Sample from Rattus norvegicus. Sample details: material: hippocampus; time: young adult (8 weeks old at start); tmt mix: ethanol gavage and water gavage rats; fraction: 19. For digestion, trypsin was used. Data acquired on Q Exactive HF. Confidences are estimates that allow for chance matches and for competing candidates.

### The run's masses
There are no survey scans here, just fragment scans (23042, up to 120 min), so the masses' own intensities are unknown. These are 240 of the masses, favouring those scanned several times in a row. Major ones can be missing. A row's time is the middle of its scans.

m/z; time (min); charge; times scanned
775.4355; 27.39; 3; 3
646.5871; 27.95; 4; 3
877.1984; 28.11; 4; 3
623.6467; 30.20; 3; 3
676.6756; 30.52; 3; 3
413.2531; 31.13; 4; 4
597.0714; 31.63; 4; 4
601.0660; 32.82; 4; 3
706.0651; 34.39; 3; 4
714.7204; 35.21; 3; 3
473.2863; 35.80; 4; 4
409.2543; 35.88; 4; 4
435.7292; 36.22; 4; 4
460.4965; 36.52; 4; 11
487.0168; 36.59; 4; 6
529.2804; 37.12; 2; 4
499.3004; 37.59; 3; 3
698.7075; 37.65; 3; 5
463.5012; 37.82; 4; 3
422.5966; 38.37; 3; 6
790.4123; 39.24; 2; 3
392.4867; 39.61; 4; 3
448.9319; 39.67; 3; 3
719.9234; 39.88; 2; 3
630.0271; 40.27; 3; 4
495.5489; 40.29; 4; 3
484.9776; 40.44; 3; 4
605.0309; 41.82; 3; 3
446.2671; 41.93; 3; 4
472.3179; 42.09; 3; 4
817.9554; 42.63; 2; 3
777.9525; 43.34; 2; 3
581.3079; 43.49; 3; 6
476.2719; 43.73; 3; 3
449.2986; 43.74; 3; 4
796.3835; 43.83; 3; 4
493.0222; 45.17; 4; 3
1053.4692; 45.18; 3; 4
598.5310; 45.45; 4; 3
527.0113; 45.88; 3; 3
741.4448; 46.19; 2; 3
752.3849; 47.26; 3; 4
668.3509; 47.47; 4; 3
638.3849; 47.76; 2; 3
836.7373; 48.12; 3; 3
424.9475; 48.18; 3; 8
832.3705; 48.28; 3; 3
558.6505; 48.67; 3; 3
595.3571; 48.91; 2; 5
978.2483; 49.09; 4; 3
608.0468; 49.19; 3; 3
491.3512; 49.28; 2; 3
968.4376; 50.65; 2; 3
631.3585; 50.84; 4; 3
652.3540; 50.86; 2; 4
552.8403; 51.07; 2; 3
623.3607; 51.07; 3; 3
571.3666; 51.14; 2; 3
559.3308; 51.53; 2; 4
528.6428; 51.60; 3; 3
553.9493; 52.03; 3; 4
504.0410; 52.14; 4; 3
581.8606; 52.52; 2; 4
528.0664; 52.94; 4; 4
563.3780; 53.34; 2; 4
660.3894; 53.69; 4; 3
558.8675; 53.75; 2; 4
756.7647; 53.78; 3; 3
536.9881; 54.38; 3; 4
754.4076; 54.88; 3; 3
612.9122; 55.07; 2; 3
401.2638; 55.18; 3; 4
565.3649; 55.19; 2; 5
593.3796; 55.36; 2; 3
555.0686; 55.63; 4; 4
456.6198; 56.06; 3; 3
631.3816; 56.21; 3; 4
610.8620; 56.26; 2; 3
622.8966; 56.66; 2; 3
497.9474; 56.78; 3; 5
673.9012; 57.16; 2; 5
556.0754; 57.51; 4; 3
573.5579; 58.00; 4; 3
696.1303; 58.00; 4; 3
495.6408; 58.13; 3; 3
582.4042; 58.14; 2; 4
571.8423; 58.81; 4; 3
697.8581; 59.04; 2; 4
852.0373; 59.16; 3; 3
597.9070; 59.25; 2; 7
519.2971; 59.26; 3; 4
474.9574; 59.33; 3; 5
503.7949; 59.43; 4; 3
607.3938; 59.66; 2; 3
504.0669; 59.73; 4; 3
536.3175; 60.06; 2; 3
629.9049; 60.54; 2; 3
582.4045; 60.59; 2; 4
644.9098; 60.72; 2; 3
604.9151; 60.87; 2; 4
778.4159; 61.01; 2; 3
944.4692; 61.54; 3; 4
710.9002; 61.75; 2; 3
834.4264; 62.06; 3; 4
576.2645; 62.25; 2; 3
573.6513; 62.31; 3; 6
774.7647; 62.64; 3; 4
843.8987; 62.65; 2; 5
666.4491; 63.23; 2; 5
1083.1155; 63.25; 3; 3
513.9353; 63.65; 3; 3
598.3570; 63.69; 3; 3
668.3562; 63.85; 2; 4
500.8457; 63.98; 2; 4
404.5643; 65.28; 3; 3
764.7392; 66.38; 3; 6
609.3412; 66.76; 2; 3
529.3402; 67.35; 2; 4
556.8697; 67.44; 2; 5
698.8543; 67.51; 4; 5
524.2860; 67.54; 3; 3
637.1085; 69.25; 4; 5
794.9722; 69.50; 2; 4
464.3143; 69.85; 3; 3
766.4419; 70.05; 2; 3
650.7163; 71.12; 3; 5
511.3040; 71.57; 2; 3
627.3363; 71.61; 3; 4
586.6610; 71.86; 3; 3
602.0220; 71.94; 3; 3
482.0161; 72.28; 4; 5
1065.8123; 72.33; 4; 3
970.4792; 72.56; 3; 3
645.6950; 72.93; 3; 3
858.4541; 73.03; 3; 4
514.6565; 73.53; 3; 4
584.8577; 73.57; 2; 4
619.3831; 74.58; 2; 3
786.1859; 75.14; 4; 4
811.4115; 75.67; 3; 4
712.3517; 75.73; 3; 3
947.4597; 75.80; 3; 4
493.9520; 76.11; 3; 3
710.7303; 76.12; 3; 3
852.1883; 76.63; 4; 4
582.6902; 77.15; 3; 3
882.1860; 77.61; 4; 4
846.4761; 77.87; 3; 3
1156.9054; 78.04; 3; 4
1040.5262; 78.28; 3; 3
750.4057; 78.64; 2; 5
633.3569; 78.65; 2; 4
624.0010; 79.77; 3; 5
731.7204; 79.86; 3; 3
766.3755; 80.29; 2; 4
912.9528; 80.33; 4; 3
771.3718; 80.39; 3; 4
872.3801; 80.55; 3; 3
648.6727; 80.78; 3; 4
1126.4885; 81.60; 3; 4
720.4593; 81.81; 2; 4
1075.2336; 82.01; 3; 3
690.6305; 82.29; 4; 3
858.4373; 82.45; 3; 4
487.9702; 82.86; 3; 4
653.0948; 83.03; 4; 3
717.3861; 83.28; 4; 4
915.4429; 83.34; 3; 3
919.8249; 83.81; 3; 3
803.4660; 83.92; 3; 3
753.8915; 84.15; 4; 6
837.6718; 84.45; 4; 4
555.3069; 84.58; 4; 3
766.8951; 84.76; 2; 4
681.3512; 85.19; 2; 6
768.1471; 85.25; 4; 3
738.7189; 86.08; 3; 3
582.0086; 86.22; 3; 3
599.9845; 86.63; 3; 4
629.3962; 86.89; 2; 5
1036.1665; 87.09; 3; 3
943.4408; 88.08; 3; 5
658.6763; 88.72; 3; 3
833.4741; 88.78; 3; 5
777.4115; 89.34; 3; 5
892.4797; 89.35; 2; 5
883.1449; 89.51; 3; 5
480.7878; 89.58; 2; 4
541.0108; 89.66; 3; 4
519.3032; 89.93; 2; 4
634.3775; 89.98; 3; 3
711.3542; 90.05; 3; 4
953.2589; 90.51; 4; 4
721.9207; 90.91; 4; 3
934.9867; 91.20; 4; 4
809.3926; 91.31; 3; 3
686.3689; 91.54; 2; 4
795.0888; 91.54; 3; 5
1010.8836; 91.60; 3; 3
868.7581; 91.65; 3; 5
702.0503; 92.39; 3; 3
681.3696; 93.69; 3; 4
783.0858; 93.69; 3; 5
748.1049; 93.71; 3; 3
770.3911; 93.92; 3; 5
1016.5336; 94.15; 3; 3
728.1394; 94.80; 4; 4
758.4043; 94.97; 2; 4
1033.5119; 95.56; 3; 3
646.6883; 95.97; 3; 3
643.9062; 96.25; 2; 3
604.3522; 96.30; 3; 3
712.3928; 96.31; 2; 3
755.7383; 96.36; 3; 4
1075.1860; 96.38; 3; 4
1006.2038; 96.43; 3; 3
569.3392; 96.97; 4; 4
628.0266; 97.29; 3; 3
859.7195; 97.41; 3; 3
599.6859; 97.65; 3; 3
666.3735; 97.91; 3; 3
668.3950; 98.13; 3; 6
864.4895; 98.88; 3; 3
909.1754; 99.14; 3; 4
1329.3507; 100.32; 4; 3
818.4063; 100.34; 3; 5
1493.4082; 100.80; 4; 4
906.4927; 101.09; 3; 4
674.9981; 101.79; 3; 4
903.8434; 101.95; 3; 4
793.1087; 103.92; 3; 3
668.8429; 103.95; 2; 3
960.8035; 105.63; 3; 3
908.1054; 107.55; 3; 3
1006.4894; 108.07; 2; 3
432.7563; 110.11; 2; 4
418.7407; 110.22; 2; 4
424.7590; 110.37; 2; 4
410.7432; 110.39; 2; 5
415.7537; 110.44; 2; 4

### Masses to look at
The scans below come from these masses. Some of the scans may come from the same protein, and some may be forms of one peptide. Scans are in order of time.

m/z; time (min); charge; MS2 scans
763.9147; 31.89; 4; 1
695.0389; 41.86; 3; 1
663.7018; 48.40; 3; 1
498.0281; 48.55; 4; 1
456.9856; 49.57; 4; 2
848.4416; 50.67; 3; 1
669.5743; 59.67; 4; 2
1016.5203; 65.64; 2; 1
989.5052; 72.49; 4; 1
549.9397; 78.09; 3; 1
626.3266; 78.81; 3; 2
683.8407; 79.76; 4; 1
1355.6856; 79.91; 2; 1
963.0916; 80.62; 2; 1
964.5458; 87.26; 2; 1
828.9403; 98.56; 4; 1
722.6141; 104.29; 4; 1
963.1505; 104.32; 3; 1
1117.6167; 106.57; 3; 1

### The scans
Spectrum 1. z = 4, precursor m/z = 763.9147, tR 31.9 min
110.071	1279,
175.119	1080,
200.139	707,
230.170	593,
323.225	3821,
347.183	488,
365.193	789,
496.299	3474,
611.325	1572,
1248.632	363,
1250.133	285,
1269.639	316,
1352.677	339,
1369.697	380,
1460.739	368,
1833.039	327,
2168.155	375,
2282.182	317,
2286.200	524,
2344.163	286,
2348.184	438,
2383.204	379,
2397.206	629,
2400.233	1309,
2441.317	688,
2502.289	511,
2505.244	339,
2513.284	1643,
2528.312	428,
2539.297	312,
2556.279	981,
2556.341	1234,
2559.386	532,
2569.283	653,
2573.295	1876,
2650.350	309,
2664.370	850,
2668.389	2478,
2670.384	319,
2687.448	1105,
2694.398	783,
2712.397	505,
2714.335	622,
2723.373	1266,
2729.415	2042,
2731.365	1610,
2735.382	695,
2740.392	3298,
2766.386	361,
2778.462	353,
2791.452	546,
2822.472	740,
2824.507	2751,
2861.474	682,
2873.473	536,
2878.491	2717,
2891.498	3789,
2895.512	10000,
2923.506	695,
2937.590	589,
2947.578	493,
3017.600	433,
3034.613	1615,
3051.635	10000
Candidate: none found

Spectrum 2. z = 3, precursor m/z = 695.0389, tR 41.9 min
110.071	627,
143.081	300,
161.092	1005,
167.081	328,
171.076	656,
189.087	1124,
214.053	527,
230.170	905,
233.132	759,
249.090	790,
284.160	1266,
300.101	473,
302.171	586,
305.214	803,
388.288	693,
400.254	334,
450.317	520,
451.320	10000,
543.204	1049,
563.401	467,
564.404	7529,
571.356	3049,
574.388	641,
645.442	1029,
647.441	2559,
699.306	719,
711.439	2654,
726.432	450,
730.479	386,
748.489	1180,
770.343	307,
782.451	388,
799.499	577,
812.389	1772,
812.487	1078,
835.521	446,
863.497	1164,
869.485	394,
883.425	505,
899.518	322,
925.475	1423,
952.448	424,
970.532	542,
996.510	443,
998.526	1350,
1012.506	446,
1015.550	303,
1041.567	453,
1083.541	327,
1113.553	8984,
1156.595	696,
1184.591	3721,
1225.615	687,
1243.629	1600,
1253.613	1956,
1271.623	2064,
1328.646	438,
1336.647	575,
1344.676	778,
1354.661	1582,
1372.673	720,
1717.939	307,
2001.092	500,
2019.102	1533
Candidate: TSILRPGGSEDASTM(ox)LK(tmtpro)
Confidence: 0.99
Other contenders: none close
Source protein: Thimet oligopeptidase (Thop1, P24155)
Explained peaks: 451.32 = y1+; 564.40 = y2+; 711.44 = y3+; 812.49 = y4+; 899.52 = y5+; 189.09 = b2+; 302.17 = b3+; 571.36 = b5+; 782.45 = b8+; 869.49 = b9+; 998.53 = b10+; 1113.55 = b11+; 1184.59 = b12+; 1271.62 = b13+; 1372.67 = b14+; 647.44 = y3-CH4SO+; 748.49 = y4-CH4SO+; 835.52 = y5-CH4SO+; 1717.94 = y14-CH4SO+; 171.08 = b2-H2O+; 284.16 = b3-H2O+; 1253.61 = b13-H2O+; 1354.66 = b14-H2O+; 161.09 = a2+; 970.53 = a10+; 1156.60 = a12+; 1243.63 = a13+; 1344.68 = a14+; 249.09 = internal TM(ox); 543.20 = internal PGGSED; 305.21 = intact tag

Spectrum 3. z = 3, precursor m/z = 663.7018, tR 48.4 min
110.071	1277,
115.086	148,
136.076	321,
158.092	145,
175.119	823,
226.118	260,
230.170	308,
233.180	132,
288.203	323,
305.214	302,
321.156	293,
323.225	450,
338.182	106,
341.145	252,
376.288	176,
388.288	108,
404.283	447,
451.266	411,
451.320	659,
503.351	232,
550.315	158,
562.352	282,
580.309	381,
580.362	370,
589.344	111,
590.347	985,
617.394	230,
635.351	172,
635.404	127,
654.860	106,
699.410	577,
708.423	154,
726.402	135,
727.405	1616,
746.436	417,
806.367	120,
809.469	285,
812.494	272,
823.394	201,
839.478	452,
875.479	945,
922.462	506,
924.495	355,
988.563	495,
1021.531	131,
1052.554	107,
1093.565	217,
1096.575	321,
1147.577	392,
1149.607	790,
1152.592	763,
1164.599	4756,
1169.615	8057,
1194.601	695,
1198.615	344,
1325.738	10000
Candidate: (tmtpro)-N(deam)GLHLPQDTQEK(tmtpro)
Confidence: 0.95
Other contenders: none close
Source protein: Thimet oligopeptidase (Thop1, P24155)
Explained peaks: 451.32 = y1+; 580.36 = y2+; 708.42 = y3+; 809.47 = y4+; 924.50 = y5+; 1052.55 = y6+; 1149.61 = y7+; 590.35 = b3+; 727.41 = b4+; 562.35 = a3+; 699.41 = a4+; 110.07 = imm. H; 305.21 = intact tag

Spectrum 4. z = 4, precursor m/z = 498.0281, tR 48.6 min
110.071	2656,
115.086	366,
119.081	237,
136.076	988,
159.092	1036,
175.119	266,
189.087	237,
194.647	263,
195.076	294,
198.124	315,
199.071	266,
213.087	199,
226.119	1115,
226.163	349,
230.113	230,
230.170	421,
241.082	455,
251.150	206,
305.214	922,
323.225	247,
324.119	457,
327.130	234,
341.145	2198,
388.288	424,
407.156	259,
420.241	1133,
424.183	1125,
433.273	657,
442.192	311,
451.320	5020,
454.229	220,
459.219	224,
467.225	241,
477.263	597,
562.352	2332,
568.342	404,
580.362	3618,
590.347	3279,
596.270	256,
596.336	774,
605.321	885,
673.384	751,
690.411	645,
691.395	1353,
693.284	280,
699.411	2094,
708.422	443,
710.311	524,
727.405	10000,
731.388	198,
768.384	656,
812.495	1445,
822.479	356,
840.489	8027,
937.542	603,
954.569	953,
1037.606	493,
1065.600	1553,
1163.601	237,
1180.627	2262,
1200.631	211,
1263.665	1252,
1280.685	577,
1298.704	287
Same neutral mass as scan 3, in a different charge state and at about the same time. Shared peaks include that scan's b3+, b4+, y1+, y2+ and y3+.
Candidate: (tmtpro)-N(deam)GLHLPQDTQEK(tmtpro)
Confidence: 0.99
Other contenders: none close
Source protein: Thimet oligopeptidase (Thop1, P24155)
Explained peaks: 451.32 = y1+; 226.16 = y1++; 580.36 = y2+; 708.42 = y3+; 420.24 = b1+; 477.26 = b2+; 590.35 = b3+; 727.41 = b4+; 840.49 = b5+; 937.54 = b6+; 1065.60 = b7+; 1180.63 = b8+; 690.41 = y3-H2O+; 691.40 = y3-NH3+; 822.48 = b5-H2O+; 1163.60 = b8-NH3+; 1263.67 = b9-H2O+; 562.35 = a3+; 699.41 = a4+; 812.50 = a5+; 1037.61 = a7+; 198.12 = internal PQ-CO; 226.12 = internal PQ; 230.11 = internal TQ; 251.15 = internal LH; 341.15 = internal PQD; 442.19 = internal PQDT; 454.23 = internal LPQD; 110.07 = imm. H; 305.21 = intact tag

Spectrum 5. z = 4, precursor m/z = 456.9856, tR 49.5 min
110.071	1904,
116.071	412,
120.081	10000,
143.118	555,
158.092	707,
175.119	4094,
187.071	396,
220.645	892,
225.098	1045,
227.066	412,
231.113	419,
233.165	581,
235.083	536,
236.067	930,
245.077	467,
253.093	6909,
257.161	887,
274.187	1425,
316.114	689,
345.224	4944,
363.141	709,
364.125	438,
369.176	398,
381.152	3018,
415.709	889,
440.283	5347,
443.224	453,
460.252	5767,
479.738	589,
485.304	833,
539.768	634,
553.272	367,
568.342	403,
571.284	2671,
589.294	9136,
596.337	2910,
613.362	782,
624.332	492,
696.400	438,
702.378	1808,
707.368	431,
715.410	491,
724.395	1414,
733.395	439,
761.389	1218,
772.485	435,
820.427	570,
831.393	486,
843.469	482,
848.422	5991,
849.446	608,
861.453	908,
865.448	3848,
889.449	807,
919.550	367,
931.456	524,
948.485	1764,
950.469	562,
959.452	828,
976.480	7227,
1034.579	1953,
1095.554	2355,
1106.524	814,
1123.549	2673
Candidate: (tmtpro)-DHQYQFLEDAVR
Confidence: 0.99
Other contenders: none close
Source protein: Transcription intermediary factor 1-beta (Trim28, O08629)
Explained peaks: 175.12 = y1+; 274.19 = y2+; 345.22 = y3+; 460.25 = y4+; 589.29 = y5+; 702.38 = y6+; 849.45 = y7+; 848.42 = b4+; 976.48 = b5+; 1123.55 = b6+; 158.09 = y1-NH3+; 257.16 = y2-NH3+; 443.22 = y4-NH3+; 571.28 = y5-H2O+; 831.39 = b4-NH3+; 415.71 = b4-H2O++; 959.45 = b5-NH3+; 479.74 = b5-H2O++; 1106.52 = b6-NH3+; 553.27 = b6-H2O++; 820.43 = a4+; 948.49 = a5+; 1095.55 = a6+; 187.07 = internal DA; 227.07 = internal ED-H2O; 245.08 = internal ED; 316.11 = internal EDA; 110.07 = imm. H; 120.08 = imm. F

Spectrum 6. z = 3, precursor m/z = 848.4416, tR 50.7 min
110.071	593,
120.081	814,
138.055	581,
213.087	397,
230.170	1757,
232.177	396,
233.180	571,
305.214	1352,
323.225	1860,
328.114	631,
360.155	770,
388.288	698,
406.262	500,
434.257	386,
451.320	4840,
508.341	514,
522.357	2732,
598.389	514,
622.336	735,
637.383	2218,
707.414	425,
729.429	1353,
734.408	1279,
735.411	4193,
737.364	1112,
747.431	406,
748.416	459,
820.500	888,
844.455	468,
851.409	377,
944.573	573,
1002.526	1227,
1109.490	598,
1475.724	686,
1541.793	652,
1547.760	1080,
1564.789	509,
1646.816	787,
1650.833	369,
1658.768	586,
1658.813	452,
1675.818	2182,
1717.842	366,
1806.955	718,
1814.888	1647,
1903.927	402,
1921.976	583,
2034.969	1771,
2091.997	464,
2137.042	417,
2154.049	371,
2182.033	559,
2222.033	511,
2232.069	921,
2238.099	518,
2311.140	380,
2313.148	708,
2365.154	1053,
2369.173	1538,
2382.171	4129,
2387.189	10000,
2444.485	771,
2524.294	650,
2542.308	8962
Candidate: (tmtpro)-TTDDNEEK(tmtpro)GTDMFK(tmtpro)
Confidence: 0.99
Other contenders: none close
Source protein: Inter-alpha-trypsin inhibitor heavy chain 5 (Itih5, M0RAR2)
Explained peaks: 451.32 = y1+; 598.39 = y2+; 729.43 = y3+; 844.46 = y4+; 1002.53 = y6+; 1806.96 = y10+; 1921.98 = y11+; 406.26 = b1+; 622.34 = b3+; 737.36 = b4+; 851.41 = b5+; 1109.49 = b7+; 1541.79 = b8+; 1814.89 = b11+; 120.08 = imm. F; 305.21 = intact tag

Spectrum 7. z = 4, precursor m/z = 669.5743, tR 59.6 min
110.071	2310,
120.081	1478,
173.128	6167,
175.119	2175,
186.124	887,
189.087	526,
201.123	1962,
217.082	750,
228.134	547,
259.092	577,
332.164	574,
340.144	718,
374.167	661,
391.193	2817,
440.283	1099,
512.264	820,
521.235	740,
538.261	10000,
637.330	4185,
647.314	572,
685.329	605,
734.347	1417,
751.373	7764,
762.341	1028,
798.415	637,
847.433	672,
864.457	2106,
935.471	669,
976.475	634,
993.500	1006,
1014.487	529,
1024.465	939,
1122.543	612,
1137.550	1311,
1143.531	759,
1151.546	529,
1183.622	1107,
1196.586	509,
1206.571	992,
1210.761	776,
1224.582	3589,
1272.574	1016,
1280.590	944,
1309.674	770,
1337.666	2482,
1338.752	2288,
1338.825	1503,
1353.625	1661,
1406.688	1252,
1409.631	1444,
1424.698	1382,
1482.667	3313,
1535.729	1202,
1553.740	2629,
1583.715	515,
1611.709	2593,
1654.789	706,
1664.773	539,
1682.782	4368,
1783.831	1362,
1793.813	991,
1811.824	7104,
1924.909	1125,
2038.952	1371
Candidate: (tmtpro)-TVMAHGC(cam)YLSEEELNVFSER
Confidence: 0.99
Other contenders: none close
Source protein: Guanine deaminase (Gda, Q9WTT6)
Explained peaks: 175.12 = y1+; 391.19 = y3+; 538.26 = y4+; 637.33 = y5+; 751.37 = y6+; 864.46 = y7+; 993.50 = y8+; 1122.54 = y9+; 1224.58 = b8+; 1337.67 = b9+; 1424.70 = b10+; 1553.74 = b11+; 1682.78 = b12+; 1811.82 = b13+; 1924.91 = b14+; 2038.95 = b15+; 374.17 = y3-NH3+; 521.24 = y4-NH3+; 734.35 = y6-NH3+; 847.43 = y7-NH3+; 976.48 = y8-NH3+; 1206.57 = b8-H2O+; 1406.69 = b10-H2O+; 1535.73 = b11-H2O+; 1664.77 = b12-H2O+; 1793.81 = b13-H2O+; 1196.59 = a8+; 1309.67 = a9+; 1654.79 = a12+; 1783.83 = a13+; 173.13 = internal LS-CO; 189.09 = internal SE-CO; 201.12 = internal LS; 217.08 = internal SE; 228.13 = internal LN; 259.09 = internal EE; 340.14 = internal MAH; 110.07 = imm. H; 120.08 = imm. F

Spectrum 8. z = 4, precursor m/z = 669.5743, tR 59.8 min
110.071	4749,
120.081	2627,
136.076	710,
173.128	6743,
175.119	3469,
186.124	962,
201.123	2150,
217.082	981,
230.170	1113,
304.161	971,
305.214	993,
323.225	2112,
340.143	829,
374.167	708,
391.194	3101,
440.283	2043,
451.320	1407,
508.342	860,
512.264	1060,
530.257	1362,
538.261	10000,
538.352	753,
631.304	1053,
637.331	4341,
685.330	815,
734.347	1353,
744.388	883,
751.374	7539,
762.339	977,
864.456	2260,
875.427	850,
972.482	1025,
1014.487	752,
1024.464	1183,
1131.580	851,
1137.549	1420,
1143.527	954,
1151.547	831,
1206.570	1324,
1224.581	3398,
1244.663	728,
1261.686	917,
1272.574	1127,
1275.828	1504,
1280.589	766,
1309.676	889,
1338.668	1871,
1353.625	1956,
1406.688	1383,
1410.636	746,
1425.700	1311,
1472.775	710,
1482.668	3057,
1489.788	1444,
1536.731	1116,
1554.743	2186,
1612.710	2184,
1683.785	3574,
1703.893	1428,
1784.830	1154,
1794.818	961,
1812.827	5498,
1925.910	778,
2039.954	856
The same precursor as scan 7 and at about the same time. Recurring here: scan 7's b8+, y1+, y3+, y4+, y5+, y6+ and y7+.
Candidate: (tmtpro)-TVMAHGC(cam)YLSEEELNVFSER
Confidence: 0.90
Other contenders: none close
Source protein: Guanine deaminase (Gda, Q9WTT6)
Explained peaks: 175.12 = y1+; 304.16 = y2+; 391.19 = y3+; 538.26 = y4+; 637.33 = y5+; 751.37 = y6+; 864.46 = y7+; 1224.58 = b8+; 374.17 = y3-NH3+; 734.35 = y6-NH3+; 1206.57 = b8-H2O+; 1406.69 = b10-H2O+; 173.13 = internal LS-CO; 201.12 = internal LS; 217.08 = internal SE; 340.14 = internal MAH; 110.07 = imm. H; 120.08 = imm. F; 136.08 = imm. Y; 305.21 = intact tag

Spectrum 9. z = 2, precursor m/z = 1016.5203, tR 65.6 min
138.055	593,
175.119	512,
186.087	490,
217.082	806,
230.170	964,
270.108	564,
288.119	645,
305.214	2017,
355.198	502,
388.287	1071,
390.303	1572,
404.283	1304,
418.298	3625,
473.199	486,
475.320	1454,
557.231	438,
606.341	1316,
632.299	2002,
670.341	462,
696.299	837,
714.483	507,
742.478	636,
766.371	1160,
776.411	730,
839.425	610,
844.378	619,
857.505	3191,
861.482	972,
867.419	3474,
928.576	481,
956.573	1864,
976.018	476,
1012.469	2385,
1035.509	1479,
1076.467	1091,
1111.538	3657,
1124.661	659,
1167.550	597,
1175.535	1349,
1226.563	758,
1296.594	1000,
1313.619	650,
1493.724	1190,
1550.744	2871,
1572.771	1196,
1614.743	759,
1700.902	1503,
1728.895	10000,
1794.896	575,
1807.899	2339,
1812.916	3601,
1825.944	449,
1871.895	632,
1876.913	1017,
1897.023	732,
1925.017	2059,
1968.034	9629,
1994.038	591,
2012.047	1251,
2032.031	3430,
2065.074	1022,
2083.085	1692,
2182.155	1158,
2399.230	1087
Candidate: (tmtpro)-IGPGIDVPAPDM(ox)STGER
Confidence: 0.98
Other contenders: none close
Source protein: Glutamate dehydrogenase 1, mitochondrial (Glud1, P10860)
Explained peaks: 175.12 = y1+; 696.30 = y6+; 1076.47 = y10+; 1175.54 = y11+; 1614.74 = y16+; 418.30 = b1+; 475.32 = b2+; 742.48 = b5+; 857.51 = b6+; 956.57 = b7+; 1124.66 = b9+; 632.30 = y6-CH4SO+; 844.38 = y8-CH4SO+; 1012.47 = y10-CH4SO+; 1111.54 = y11-CH4SO+; 1226.56 = y12-CH4SO+; 1493.72 = y15-CH4SO+; 1550.74 = y16-CH4SO+; 390.30 = a1+; 714.48 = a5+; 928.58 = a7+; 2032.03 = p+; 270.11 = internal TGE-H2O; 288.12 = internal TGE; 305.21 = intact tag

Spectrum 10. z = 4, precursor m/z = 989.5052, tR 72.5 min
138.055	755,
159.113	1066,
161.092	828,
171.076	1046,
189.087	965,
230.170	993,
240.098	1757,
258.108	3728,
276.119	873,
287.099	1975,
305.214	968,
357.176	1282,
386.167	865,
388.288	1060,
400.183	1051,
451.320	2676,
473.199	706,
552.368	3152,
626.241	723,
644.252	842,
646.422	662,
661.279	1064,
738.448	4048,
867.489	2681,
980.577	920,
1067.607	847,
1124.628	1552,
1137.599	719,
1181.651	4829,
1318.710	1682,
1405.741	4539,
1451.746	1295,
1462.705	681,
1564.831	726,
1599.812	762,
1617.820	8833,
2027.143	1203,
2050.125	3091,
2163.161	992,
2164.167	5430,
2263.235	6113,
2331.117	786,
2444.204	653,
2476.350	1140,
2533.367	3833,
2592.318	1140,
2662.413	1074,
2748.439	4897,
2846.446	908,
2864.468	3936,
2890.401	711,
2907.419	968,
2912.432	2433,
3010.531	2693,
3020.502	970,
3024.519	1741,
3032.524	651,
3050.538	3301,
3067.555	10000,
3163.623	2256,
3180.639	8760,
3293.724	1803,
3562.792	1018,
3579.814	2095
Candidate: TSSVGNDILGFDSEGNVVNK(tmtpro)PDSHGGSLEWTK(tmtpro)
Confidence: 0.99
Other contenders: none close
Source protein: GTP-binding protein 1 (Gtpbp1, D2XV59)
Explained peaks: 451.32 = y1+; 552.37 = y2+; 738.45 = y3+; 867.49 = y4+; 980.58 = y5+; 1067.61 = y6+; 1124.63 = y7+; 1181.65 = y8+; 1318.71 = y9+; 1405.74 = y10+; 1617.82 = y12+; 2050.13 = y13+; 2164.17 = y14+; 2263.24 = y15+; 2476.35 = y17+; 2533.37 = y18+; 2662.41 = y19+; 2864.47 = y21+; 189.09 = b2+; 276.12 = b3+; 661.28 = b7+; 1599.81 = y12-H2O+; 2846.45 = y21-H2O+; 3050.54 = y23-H2O+; 3163.62 = y24-H2O+; 3562.79 = y28-H2O+; 171.08 = b2-H2O+; 258.11 = b3-H2O+; 357.18 = b4-H2O+; 644.25 = b7-NH3+; 161.09 = a2+; 287.10 = internal GND; 386.17 = internal VGND; 400.18 = internal GNDI; 646.42 = internal VNK(tmtpro); 305.21 = intact tag

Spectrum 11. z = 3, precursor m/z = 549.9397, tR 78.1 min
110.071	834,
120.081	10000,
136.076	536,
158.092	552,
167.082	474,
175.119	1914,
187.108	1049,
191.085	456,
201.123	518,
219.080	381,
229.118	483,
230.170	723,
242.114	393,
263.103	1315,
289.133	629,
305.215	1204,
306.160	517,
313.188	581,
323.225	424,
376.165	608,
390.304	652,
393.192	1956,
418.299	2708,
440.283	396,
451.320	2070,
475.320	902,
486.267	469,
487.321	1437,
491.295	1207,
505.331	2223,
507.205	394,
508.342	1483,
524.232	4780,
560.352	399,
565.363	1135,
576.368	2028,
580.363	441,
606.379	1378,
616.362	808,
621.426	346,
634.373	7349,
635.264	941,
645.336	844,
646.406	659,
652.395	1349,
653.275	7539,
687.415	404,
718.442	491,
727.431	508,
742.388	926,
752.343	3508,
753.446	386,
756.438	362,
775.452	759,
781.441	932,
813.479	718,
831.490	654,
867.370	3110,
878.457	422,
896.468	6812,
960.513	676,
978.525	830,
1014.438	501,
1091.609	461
Candidate: (tmtpro)-LSEFDVEMSMR
Confidence: 0.99
Other contenders: none close
Source protein: Thimet oligopeptidase (Thop1, P24155)
Explained peaks: 175.12 = y1+; 306.16 = y2+; 393.19 = y3+; 524.23 = y4+; 653.28 = y5+; 752.34 = y6+; 867.37 = y7+; 1014.44 = y8+; 418.30 = b1+; 505.33 = b2+; 634.37 = b3+; 781.44 = b4+; 896.47 = b5+; 158.09 = y1-NH3+; 289.13 = y2-NH3+; 376.17 = y3-NH3+; 507.21 = y4-NH3+; 635.26 = y5-H2O+; 487.32 = b2-H2O+; 616.36 = b3-H2O+; 878.46 = b5-H2O+; 390.30 = a1+; 606.38 = a3+; 753.45 = a4+; 191.09 = internal MS-CO; 201.12 = internal VE-CO; 219.08 = internal MS; 229.12 = internal VE; 263.10 = internal FD; 120.08 = imm. F; 305.22 = intact tag

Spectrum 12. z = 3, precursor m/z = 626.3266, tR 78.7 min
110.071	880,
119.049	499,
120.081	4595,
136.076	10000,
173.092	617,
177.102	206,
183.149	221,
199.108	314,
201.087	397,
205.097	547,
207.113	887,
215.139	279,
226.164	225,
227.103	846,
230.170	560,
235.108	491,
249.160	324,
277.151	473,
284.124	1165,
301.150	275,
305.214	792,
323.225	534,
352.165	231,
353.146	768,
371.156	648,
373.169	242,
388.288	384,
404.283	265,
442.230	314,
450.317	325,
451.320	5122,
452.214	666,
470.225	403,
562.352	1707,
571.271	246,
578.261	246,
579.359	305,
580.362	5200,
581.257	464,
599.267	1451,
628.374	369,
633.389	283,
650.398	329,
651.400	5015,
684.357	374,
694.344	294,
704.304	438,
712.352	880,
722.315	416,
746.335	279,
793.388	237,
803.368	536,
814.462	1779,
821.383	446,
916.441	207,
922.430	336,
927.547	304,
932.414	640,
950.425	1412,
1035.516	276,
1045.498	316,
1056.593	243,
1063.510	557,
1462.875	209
Candidate: FGFPEGSVELYAEK(tmtpro)
Confidence: 0.99
Other contenders: none close
Source protein: Small ribosomal subunit protein uS3 (Rps3, P62909)
Explained peaks: 451.32 = y1+; 226.16 = y1++; 580.36 = y2+; 651.40 = y3+; 814.46 = y4+; 927.55 = y5+; 1056.59 = y6+; 205.10 = b2+; 352.17 = b3+; 578.26 = b5+; 722.32 = b7+; 821.38 = b8+; 950.43 = b9+; 1063.51 = b10+; 562.35 = y2-H2O+; 633.39 = y3-H2O+; 704.30 = b7-H2O+; 803.37 = b8-H2O+; 932.41 = b9-H2O+; 1045.50 = b10-H2O+; 177.10 = a2+; 793.39 = a8+; 922.43 = a9+; 1035.52 = a10+; 173.09 = internal AE-CO; 199.11 = internal PE-CO; 201.09 = internal AE; 207.11 = internal YA-CO; 227.10 = internal PE; 235.11 = internal YA; 284.12 = internal PEG; 371.16 = internal PEGS; 373.17 = internal EGSV; 470.23 = internal PEGSV; 599.27 = internal PEGSVE; 120.08 = imm. F; 136.08 = imm. Y; 305.21 = intact tag

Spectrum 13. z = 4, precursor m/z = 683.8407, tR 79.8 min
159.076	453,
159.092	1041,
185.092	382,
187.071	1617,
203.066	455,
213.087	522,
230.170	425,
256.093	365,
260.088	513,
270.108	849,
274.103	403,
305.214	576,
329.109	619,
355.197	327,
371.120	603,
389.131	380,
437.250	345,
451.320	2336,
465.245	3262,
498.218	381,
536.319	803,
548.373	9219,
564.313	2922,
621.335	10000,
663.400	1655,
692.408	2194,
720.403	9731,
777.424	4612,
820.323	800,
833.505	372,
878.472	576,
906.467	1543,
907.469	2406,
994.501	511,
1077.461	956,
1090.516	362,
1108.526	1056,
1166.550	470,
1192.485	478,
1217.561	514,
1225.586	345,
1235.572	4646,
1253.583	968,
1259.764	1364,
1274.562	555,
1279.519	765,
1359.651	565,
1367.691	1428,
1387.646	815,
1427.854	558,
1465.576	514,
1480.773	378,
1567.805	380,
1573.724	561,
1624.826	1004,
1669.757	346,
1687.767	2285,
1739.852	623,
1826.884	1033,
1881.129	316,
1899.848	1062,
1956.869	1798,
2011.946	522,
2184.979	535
Candidate: not identified

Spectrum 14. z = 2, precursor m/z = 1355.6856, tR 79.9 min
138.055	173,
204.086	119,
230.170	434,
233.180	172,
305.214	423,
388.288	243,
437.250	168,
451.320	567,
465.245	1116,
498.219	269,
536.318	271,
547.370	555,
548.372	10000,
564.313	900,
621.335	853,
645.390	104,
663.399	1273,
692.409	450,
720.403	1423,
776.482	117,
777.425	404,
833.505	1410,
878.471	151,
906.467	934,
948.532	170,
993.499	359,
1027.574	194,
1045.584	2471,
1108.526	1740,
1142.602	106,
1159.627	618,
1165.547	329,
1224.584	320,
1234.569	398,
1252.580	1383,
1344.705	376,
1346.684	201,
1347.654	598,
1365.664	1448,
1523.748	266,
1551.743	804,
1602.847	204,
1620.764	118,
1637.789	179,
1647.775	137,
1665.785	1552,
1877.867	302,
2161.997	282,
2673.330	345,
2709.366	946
Candidate: (tmtpro)-C(cam)VGVGESDGSIWNPDGIDPK(tmtpro)
Confidence: 0.99
Other contenders: none close
Source protein: Glutamate dehydrogenase 1, mitochondrial (Glud1, P10860)
Explained peaks: 451.32 = y1+; 548.37 = y2+; 663.40 = y3+; 776.48 = y4+; 833.51 = y5+; 948.53 = y6+; 1045.58 = y7+; 1159.63 = y8+; 1602.85 = y12+; 465.25 = b1+; 564.31 = b2+; 621.34 = b3+; 720.40 = b4+; 777.43 = b5+; 906.47 = b6+; 993.50 = b7+; 1108.53 = b8+; 1165.55 = b9+; 1252.58 = b10+; 1365.66 = b11+; 1551.74 = b12+; 1665.79 = b13+; 1877.87 = b15+; 645.39 = y3-H2O+; 1027.57 = y7-H2O+; 1142.60 = y8-NH3+; 1234.57 = b10-H2O+; 1347.65 = b11-H2O+; 1647.78 = b13-H2O+; 437.25 = a1+; 536.32 = a2+; 692.41 = a4+; 878.47 = a6+; 1224.58 = a10+; 1523.75 = a12+; 1637.79 = a13+; 1346.68 = p-H2O++; 498.22 = internal PDGID; 305.21 = intact tag

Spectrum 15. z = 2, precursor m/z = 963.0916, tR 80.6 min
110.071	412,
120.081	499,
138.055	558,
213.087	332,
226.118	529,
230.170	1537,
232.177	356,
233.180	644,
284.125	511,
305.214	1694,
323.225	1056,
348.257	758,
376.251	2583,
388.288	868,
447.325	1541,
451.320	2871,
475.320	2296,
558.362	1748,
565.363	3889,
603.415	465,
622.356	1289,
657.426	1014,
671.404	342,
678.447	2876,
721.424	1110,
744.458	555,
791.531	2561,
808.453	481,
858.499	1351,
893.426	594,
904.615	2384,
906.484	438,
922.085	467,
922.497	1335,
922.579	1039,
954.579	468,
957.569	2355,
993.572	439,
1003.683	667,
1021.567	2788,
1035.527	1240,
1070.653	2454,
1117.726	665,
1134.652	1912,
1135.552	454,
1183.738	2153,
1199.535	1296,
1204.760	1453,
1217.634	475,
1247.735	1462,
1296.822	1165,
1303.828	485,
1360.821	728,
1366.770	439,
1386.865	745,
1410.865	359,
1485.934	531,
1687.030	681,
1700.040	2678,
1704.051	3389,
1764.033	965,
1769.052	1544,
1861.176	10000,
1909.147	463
Candidate: (tmtpro)-AVM(ox)VSNVLLINK(tmtpro)
Confidence: 0.99
Other contenders: none close
Source protein: Guanine deaminase (Gda, Q9WTT6)
Explained peaks: 451.32 = y1+; 565.36 = y2+; 678.45 = y3+; 791.53 = y4+; 904.62 = y5+; 1003.68 = y6+; 1117.73 = y7+; 1204.76 = y8+; 1303.83 = y9+; 376.25 = b1+; 475.32 = b2+; 622.36 = b3+; 721.42 = b4+; 808.45 = b5+; 922.50 = b6+; 1021.57 = b7+; 1134.65 = b8+; 1247.74 = b9+; 1360.82 = b10+; 1386.87 = y10-CH4SO+; 1485.93 = y11-CH4SO+; 657.43 = b4-CH4SO+; 744.46 = b5-CH4SO+; 858.50 = b6-CH4SO+; 957.57 = b7-CH4SO+; 1070.65 = b8-CH4SO+; 1183.74 = b9-CH4SO+; 1296.82 = b10-CH4SO+; 1410.87 = b11-CH4SO+; 348.26 = a1+; 447.33 = a2+; 993.57 = a7+; 954.58 = p-NH3++; 305.21 = intact tag

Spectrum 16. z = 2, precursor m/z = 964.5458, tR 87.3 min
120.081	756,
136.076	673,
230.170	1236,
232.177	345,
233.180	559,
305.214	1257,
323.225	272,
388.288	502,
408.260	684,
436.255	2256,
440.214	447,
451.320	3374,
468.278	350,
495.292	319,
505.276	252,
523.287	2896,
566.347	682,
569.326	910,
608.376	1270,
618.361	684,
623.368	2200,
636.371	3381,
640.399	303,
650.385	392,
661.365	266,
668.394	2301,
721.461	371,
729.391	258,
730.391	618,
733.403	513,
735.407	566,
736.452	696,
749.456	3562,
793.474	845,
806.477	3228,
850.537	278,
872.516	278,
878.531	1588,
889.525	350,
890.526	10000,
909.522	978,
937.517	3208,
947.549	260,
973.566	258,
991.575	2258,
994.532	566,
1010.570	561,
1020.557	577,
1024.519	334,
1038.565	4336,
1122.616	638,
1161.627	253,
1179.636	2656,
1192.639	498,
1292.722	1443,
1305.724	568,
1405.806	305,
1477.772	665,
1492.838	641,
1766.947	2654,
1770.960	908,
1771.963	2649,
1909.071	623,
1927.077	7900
Candidate: (tmtpro)-MSILGMTPGLGDK(tmtpro)
Confidence: 0.99
Other contenders: none close
Source protein: Glutamate dehydrogenase 1, mitochondrial (Glud1, P10860)
Explained peaks: 451.32 = y1+; 566.35 = y2+; 623.37 = y3+; 736.45 = y4+; 793.47 = y5+; 890.53 = y6+; 991.58 = y7+; 1122.62 = y8+; 1179.64 = y9+; 1292.72 = y10+; 1405.81 = y11+; 1492.84 = y12+; 436.26 = b1+; 523.29 = b2+; 636.37 = b3+; 749.46 = b4+; 806.48 = b5+; 937.52 = b6+; 1038.57 = b7+; 1192.64 = b9+; 1305.72 = b10+; 1477.77 = b12+; 872.52 = y6-H2O+; 973.57 = y7-H2O+; 1161.63 = y9-H2O+; 505.28 = b2-H2O+; 618.36 = b3-H2O+; 1020.56 = b7-H2O+; 408.26 = a1+; 495.29 = a2+; 608.38 = a3+; 721.46 = a4+; 909.52 = a6+; 1010.57 = a7+; 440.21 = internal PGLGD; 305.21 = intact tag

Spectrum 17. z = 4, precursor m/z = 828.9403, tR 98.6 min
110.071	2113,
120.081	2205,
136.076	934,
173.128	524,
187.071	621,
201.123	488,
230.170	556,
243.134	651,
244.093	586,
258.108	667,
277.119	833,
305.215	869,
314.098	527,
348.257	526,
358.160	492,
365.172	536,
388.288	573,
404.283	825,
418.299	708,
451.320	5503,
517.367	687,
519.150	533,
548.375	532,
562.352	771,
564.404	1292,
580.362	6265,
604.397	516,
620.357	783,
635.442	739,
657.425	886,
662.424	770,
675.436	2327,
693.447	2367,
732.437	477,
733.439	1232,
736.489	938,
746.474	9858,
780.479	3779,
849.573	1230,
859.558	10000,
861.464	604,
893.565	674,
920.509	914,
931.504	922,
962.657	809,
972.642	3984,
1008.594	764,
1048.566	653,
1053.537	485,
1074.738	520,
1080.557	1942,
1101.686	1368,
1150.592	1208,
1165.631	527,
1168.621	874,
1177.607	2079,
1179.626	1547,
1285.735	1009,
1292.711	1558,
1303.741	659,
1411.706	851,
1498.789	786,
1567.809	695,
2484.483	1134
Candidate: (tmtpro)-VISAALLEDSVGEVDVNEC(cam)DLSIEK(tmtpro)
Confidence: 0.99
Other contenders: none close
Source protein: Calmodulin-regulated spectrin-associated protein 1 (Camsap1, D3Z8E6)
Explained peaks: 451.32 = y1+; 580.36 = y2+; 693.45 = y3+; 780.48 = y4+; 893.57 = y5+; 1008.59 = y6+; 1168.62 = y7+; 1411.71 = y9+; 404.28 = b1+; 517.37 = b2+; 604.40 = b3+; 675.44 = b4+; 746.47 = b5+; 859.56 = b6+; 972.64 = b7+; 1101.69 = b8+; 1303.74 = b10+; 562.35 = y2-H2O+; 657.43 = b4-H2O+; 1285.74 = b10-H2O+; 173.13 = internal IS-CO; 187.07 = internal GE; 201.12 = internal IS; 243.13 = internal LE; 244.09 = internal NE; 358.16 = internal LED; 519.15 = internal NEC(cam)D; 305.22 = intact tag

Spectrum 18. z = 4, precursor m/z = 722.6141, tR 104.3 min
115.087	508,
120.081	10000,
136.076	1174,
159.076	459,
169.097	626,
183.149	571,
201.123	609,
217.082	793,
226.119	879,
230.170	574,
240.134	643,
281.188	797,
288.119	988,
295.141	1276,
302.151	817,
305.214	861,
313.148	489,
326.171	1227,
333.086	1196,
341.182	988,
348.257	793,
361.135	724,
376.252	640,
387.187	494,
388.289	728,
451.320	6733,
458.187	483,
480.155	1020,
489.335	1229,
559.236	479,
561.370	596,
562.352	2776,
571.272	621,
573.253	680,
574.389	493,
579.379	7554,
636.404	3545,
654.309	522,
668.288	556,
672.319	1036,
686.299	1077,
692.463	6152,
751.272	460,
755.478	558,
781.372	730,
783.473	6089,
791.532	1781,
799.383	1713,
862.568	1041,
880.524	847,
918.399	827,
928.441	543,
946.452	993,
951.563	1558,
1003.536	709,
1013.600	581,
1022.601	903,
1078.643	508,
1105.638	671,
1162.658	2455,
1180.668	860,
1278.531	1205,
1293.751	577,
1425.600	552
Candidate: ASDSPIDLFC(cam)GDFVGDISEAVIQK(tmtpro)
Confidence: 0.99
Other contenders: none close
Source protein: Guanine deaminase (Gda, Q9WTT6)
Explained peaks: 451.32 = y1+; 579.38 = y2+; 692.46 = y3+; 791.53 = y4+; 862.57 = y5+; 1078.64 = y7+; 159.08 = b2+; 361.14 = b4+; 458.19 = b5+; 571.27 = b6+; 686.30 = b7+; 799.38 = b8+; 946.45 = b9+; 1278.53 = b12+; 1425.60 = b13+; 561.37 = y2-H2O+; 562.35 = y2-NH3+; 668.29 = b7-H2O+; 781.37 = b8-H2O+; 928.44 = b9-H2O+; 201.12 = internal IS; 217.08 = internal SE; 288.12 = internal SEA; 326.17 = internal PID; 333.09 = internal C(cam)GD; 387.19 = internal SEAV; 480.16 = internal FC(cam)GD; 120.08 = imm. F; 305.21 = intact tag

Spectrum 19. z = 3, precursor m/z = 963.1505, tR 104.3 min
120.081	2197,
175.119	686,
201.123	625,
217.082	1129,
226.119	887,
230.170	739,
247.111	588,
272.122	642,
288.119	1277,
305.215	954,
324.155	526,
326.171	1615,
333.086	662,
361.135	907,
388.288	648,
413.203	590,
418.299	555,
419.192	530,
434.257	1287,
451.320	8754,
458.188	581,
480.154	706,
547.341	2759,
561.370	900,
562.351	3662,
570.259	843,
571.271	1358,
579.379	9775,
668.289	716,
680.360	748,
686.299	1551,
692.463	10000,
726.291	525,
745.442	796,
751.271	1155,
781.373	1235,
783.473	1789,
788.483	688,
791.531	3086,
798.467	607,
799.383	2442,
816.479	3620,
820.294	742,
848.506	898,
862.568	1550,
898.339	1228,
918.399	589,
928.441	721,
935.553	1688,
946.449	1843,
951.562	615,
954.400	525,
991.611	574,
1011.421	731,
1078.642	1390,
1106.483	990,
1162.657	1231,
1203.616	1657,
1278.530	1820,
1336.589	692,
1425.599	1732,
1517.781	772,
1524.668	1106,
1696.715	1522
Same neutral mass as scan 18, in a different charge state and at about the same time. Recurring here: that scan's b12+, b13+, y1+, y2+, y3+, y4+, y5+ and y7+.
Candidate: ASDSPIDLFC(cam)GDFVGDISEAVIQK(tmtpro)
Confidence: 0.99
Other contenders: none close
Source protein: Guanine deaminase (Gda, Q9WTT6)
Explained peaks: 451.32 = y1+; 579.38 = y2+; 692.46 = y3+; 791.53 = y4+; 862.57 = y5+; 991.61 = y6+; 1078.64 = y7+; 361.14 = b4+; 458.19 = b5+; 571.27 = b6+; 686.30 = b7+; 799.38 = b8+; 946.45 = b9+; 1106.48 = b10+; 1278.53 = b12+; 1425.60 = b13+; 1524.67 = b14+; 1696.72 = b16+; 561.37 = y2-H2O+; 562.35 = y2-NH3+; 668.29 = b7-H2O+; 781.37 = b8-H2O+; 928.44 = b9-H2O+; 201.12 = internal IS; 217.08 = internal SE; 272.12 = internal VGD; 288.12 = internal SEA; 326.17 = internal PID; 333.09 = internal C(cam)GD; 413.20 = internal DSPI; 419.19 = internal GDFV; 480.15 = internal FC(cam)GD; 120.08 = imm. F; 305.22 = intact tag

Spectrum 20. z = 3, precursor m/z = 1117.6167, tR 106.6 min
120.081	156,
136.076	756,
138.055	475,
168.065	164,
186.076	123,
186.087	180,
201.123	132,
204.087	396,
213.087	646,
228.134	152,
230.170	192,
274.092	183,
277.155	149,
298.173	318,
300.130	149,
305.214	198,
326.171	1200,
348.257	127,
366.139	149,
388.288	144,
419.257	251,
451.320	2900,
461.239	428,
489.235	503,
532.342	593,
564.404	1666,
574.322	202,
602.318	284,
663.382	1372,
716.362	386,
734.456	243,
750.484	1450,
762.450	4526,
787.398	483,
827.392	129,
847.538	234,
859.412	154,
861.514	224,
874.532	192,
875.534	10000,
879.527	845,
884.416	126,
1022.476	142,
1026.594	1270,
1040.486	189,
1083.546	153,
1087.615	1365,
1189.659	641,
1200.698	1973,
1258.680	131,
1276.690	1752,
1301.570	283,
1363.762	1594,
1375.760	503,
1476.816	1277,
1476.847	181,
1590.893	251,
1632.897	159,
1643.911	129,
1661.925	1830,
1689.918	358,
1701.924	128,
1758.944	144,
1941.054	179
Candidate: (tmtpro)-NIMVIPDLYLNAGGVTVSYFEWLK(tmtpro)
Confidence: 0.99
Other contenders: none close
Source protein: Glutamate dehydrogenase 1, mitochondrial (Glud1, P10860)
Explained peaks: 451.32 = y1+; 564.40 = y2+; 750.48 = y3+; 879.53 = y4+; 1026.59 = y5+; 1189.66 = y6+; 1276.69 = y7+; 1375.76 = y8+; 1476.82 = y9+; 1632.90 = y11+; 1689.92 = y12+; 419.26 = b1+; 532.34 = b2+; 663.38 = b3+; 762.45 = b4+; 875.53 = b5+; 1087.62 = b7+; 1200.70 = b8+; 1363.76 = b9+; 1476.85 = b10+; 1590.89 = b11+; 1661.93 = b12+; 861.51 = y4-H2O+; 1258.68 = y7-H2O+; 1643.91 = b12-H2O+; 1701.92 = b13-NH3+; 1758.94 = b14-NH3+; 734.46 = a4+; 847.54 = a5+; 186.09 = internal NA; 201.12 = internal VT; 213.09 = internal PD; 228.13 = internal LN; 277.16 = internal LY; 300.13 = internal NAGG; 326.17 = internal IPD; 489.24 = internal PDLY; 602.32 = internal PDLYL; 716.36 = internal PDLYLN; 120.08 = imm. F; 136.08 = imm. Y; 305.21 = intact tag

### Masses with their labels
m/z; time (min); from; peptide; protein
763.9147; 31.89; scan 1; unlabelled; -
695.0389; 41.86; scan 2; TSILRPGGSEDASTM(ox)LK(tmtpro); Thop1
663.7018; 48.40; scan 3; (tmtpro)-N(deam)GLHLPQDTQEK(tmtpro); Thop1
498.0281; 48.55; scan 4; (tmtpro)-N(deam)GLHLPQDTQEK(tmtpro); Thop1
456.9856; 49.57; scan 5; (tmtpro)-DHQYQFLEDAVR; Trim28
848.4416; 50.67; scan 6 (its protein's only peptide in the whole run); (tmtpro)-TTDDNEEK(tmtpro)GTDMFK(tmtpro); Itih5 (rests on one peptide)
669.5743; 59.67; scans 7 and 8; (tmtpro)-TVMAHGC(cam)YLSEEELNVFSER; Gda
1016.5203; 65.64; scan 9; (tmtpro)-IGPGIDVPAPDM(ox)STGER; Glud1
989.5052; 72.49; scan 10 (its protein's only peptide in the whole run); TSSVGNDILGFDSEGNVVNK(tmtpro)PDSHGGSLEWTK(tmtpro); Gtpbp1 (rests on one peptide)
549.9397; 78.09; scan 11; (tmtpro)-LSEFDVEMSMR; Thop1
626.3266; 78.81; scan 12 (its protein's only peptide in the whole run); FGFPEGSVELYAEK(tmtpro); Rps3 (rests on one peptide)
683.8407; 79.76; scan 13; unlabelled; -
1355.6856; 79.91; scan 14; (tmtpro)-C(cam)VGVGESDGSIWNPDGIDPK(tmtpro); Glud1
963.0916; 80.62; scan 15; (tmtpro)-AVM(ox)VSNVLLINK(tmtpro); Gda
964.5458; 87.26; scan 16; (tmtpro)-MSILGMTPGLGDK(tmtpro); Glud1
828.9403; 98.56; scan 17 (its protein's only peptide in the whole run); (tmtpro)-VISAALLEDSVGEVDVNEC(cam)DLSIEK(tmtpro); Camsap1 (rests on one peptide)
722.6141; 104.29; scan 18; ASDSPIDLFC(cam)GDFVGDISEAVIQK(tmtpro); Gda
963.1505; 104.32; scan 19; ASDSPIDLFC(cam)GDFVGDISEAVIQK(tmtpro); Gda
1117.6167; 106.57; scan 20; (tmtpro)-NIMVIPDLYLNAGGVTVSYFEWLK(tmtpro); Glud1

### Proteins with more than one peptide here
- Scans 2, 3, 4 and 11: 3 peptides of Thimet oligopeptidase (Thop1, P24155). These scans cover residues 105-115, 152-163 and 643-659 of its 687 residues.
- Scans 7, 8, 15, 18 and 19: 3 peptides of Guanine deaminase (Gda, Q9WTT6). These scans cover residues 275-294, 346-357 and 404-427 of its 454 residues.
- Scans 9, 14, 16 and 20: 4 peptides of Glutamate dehydrogenase 1, mitochondrial (Glud1, P10860). These scans cover residues 215-231, 290-302, 327-346 and 421-444 of its 558 residues.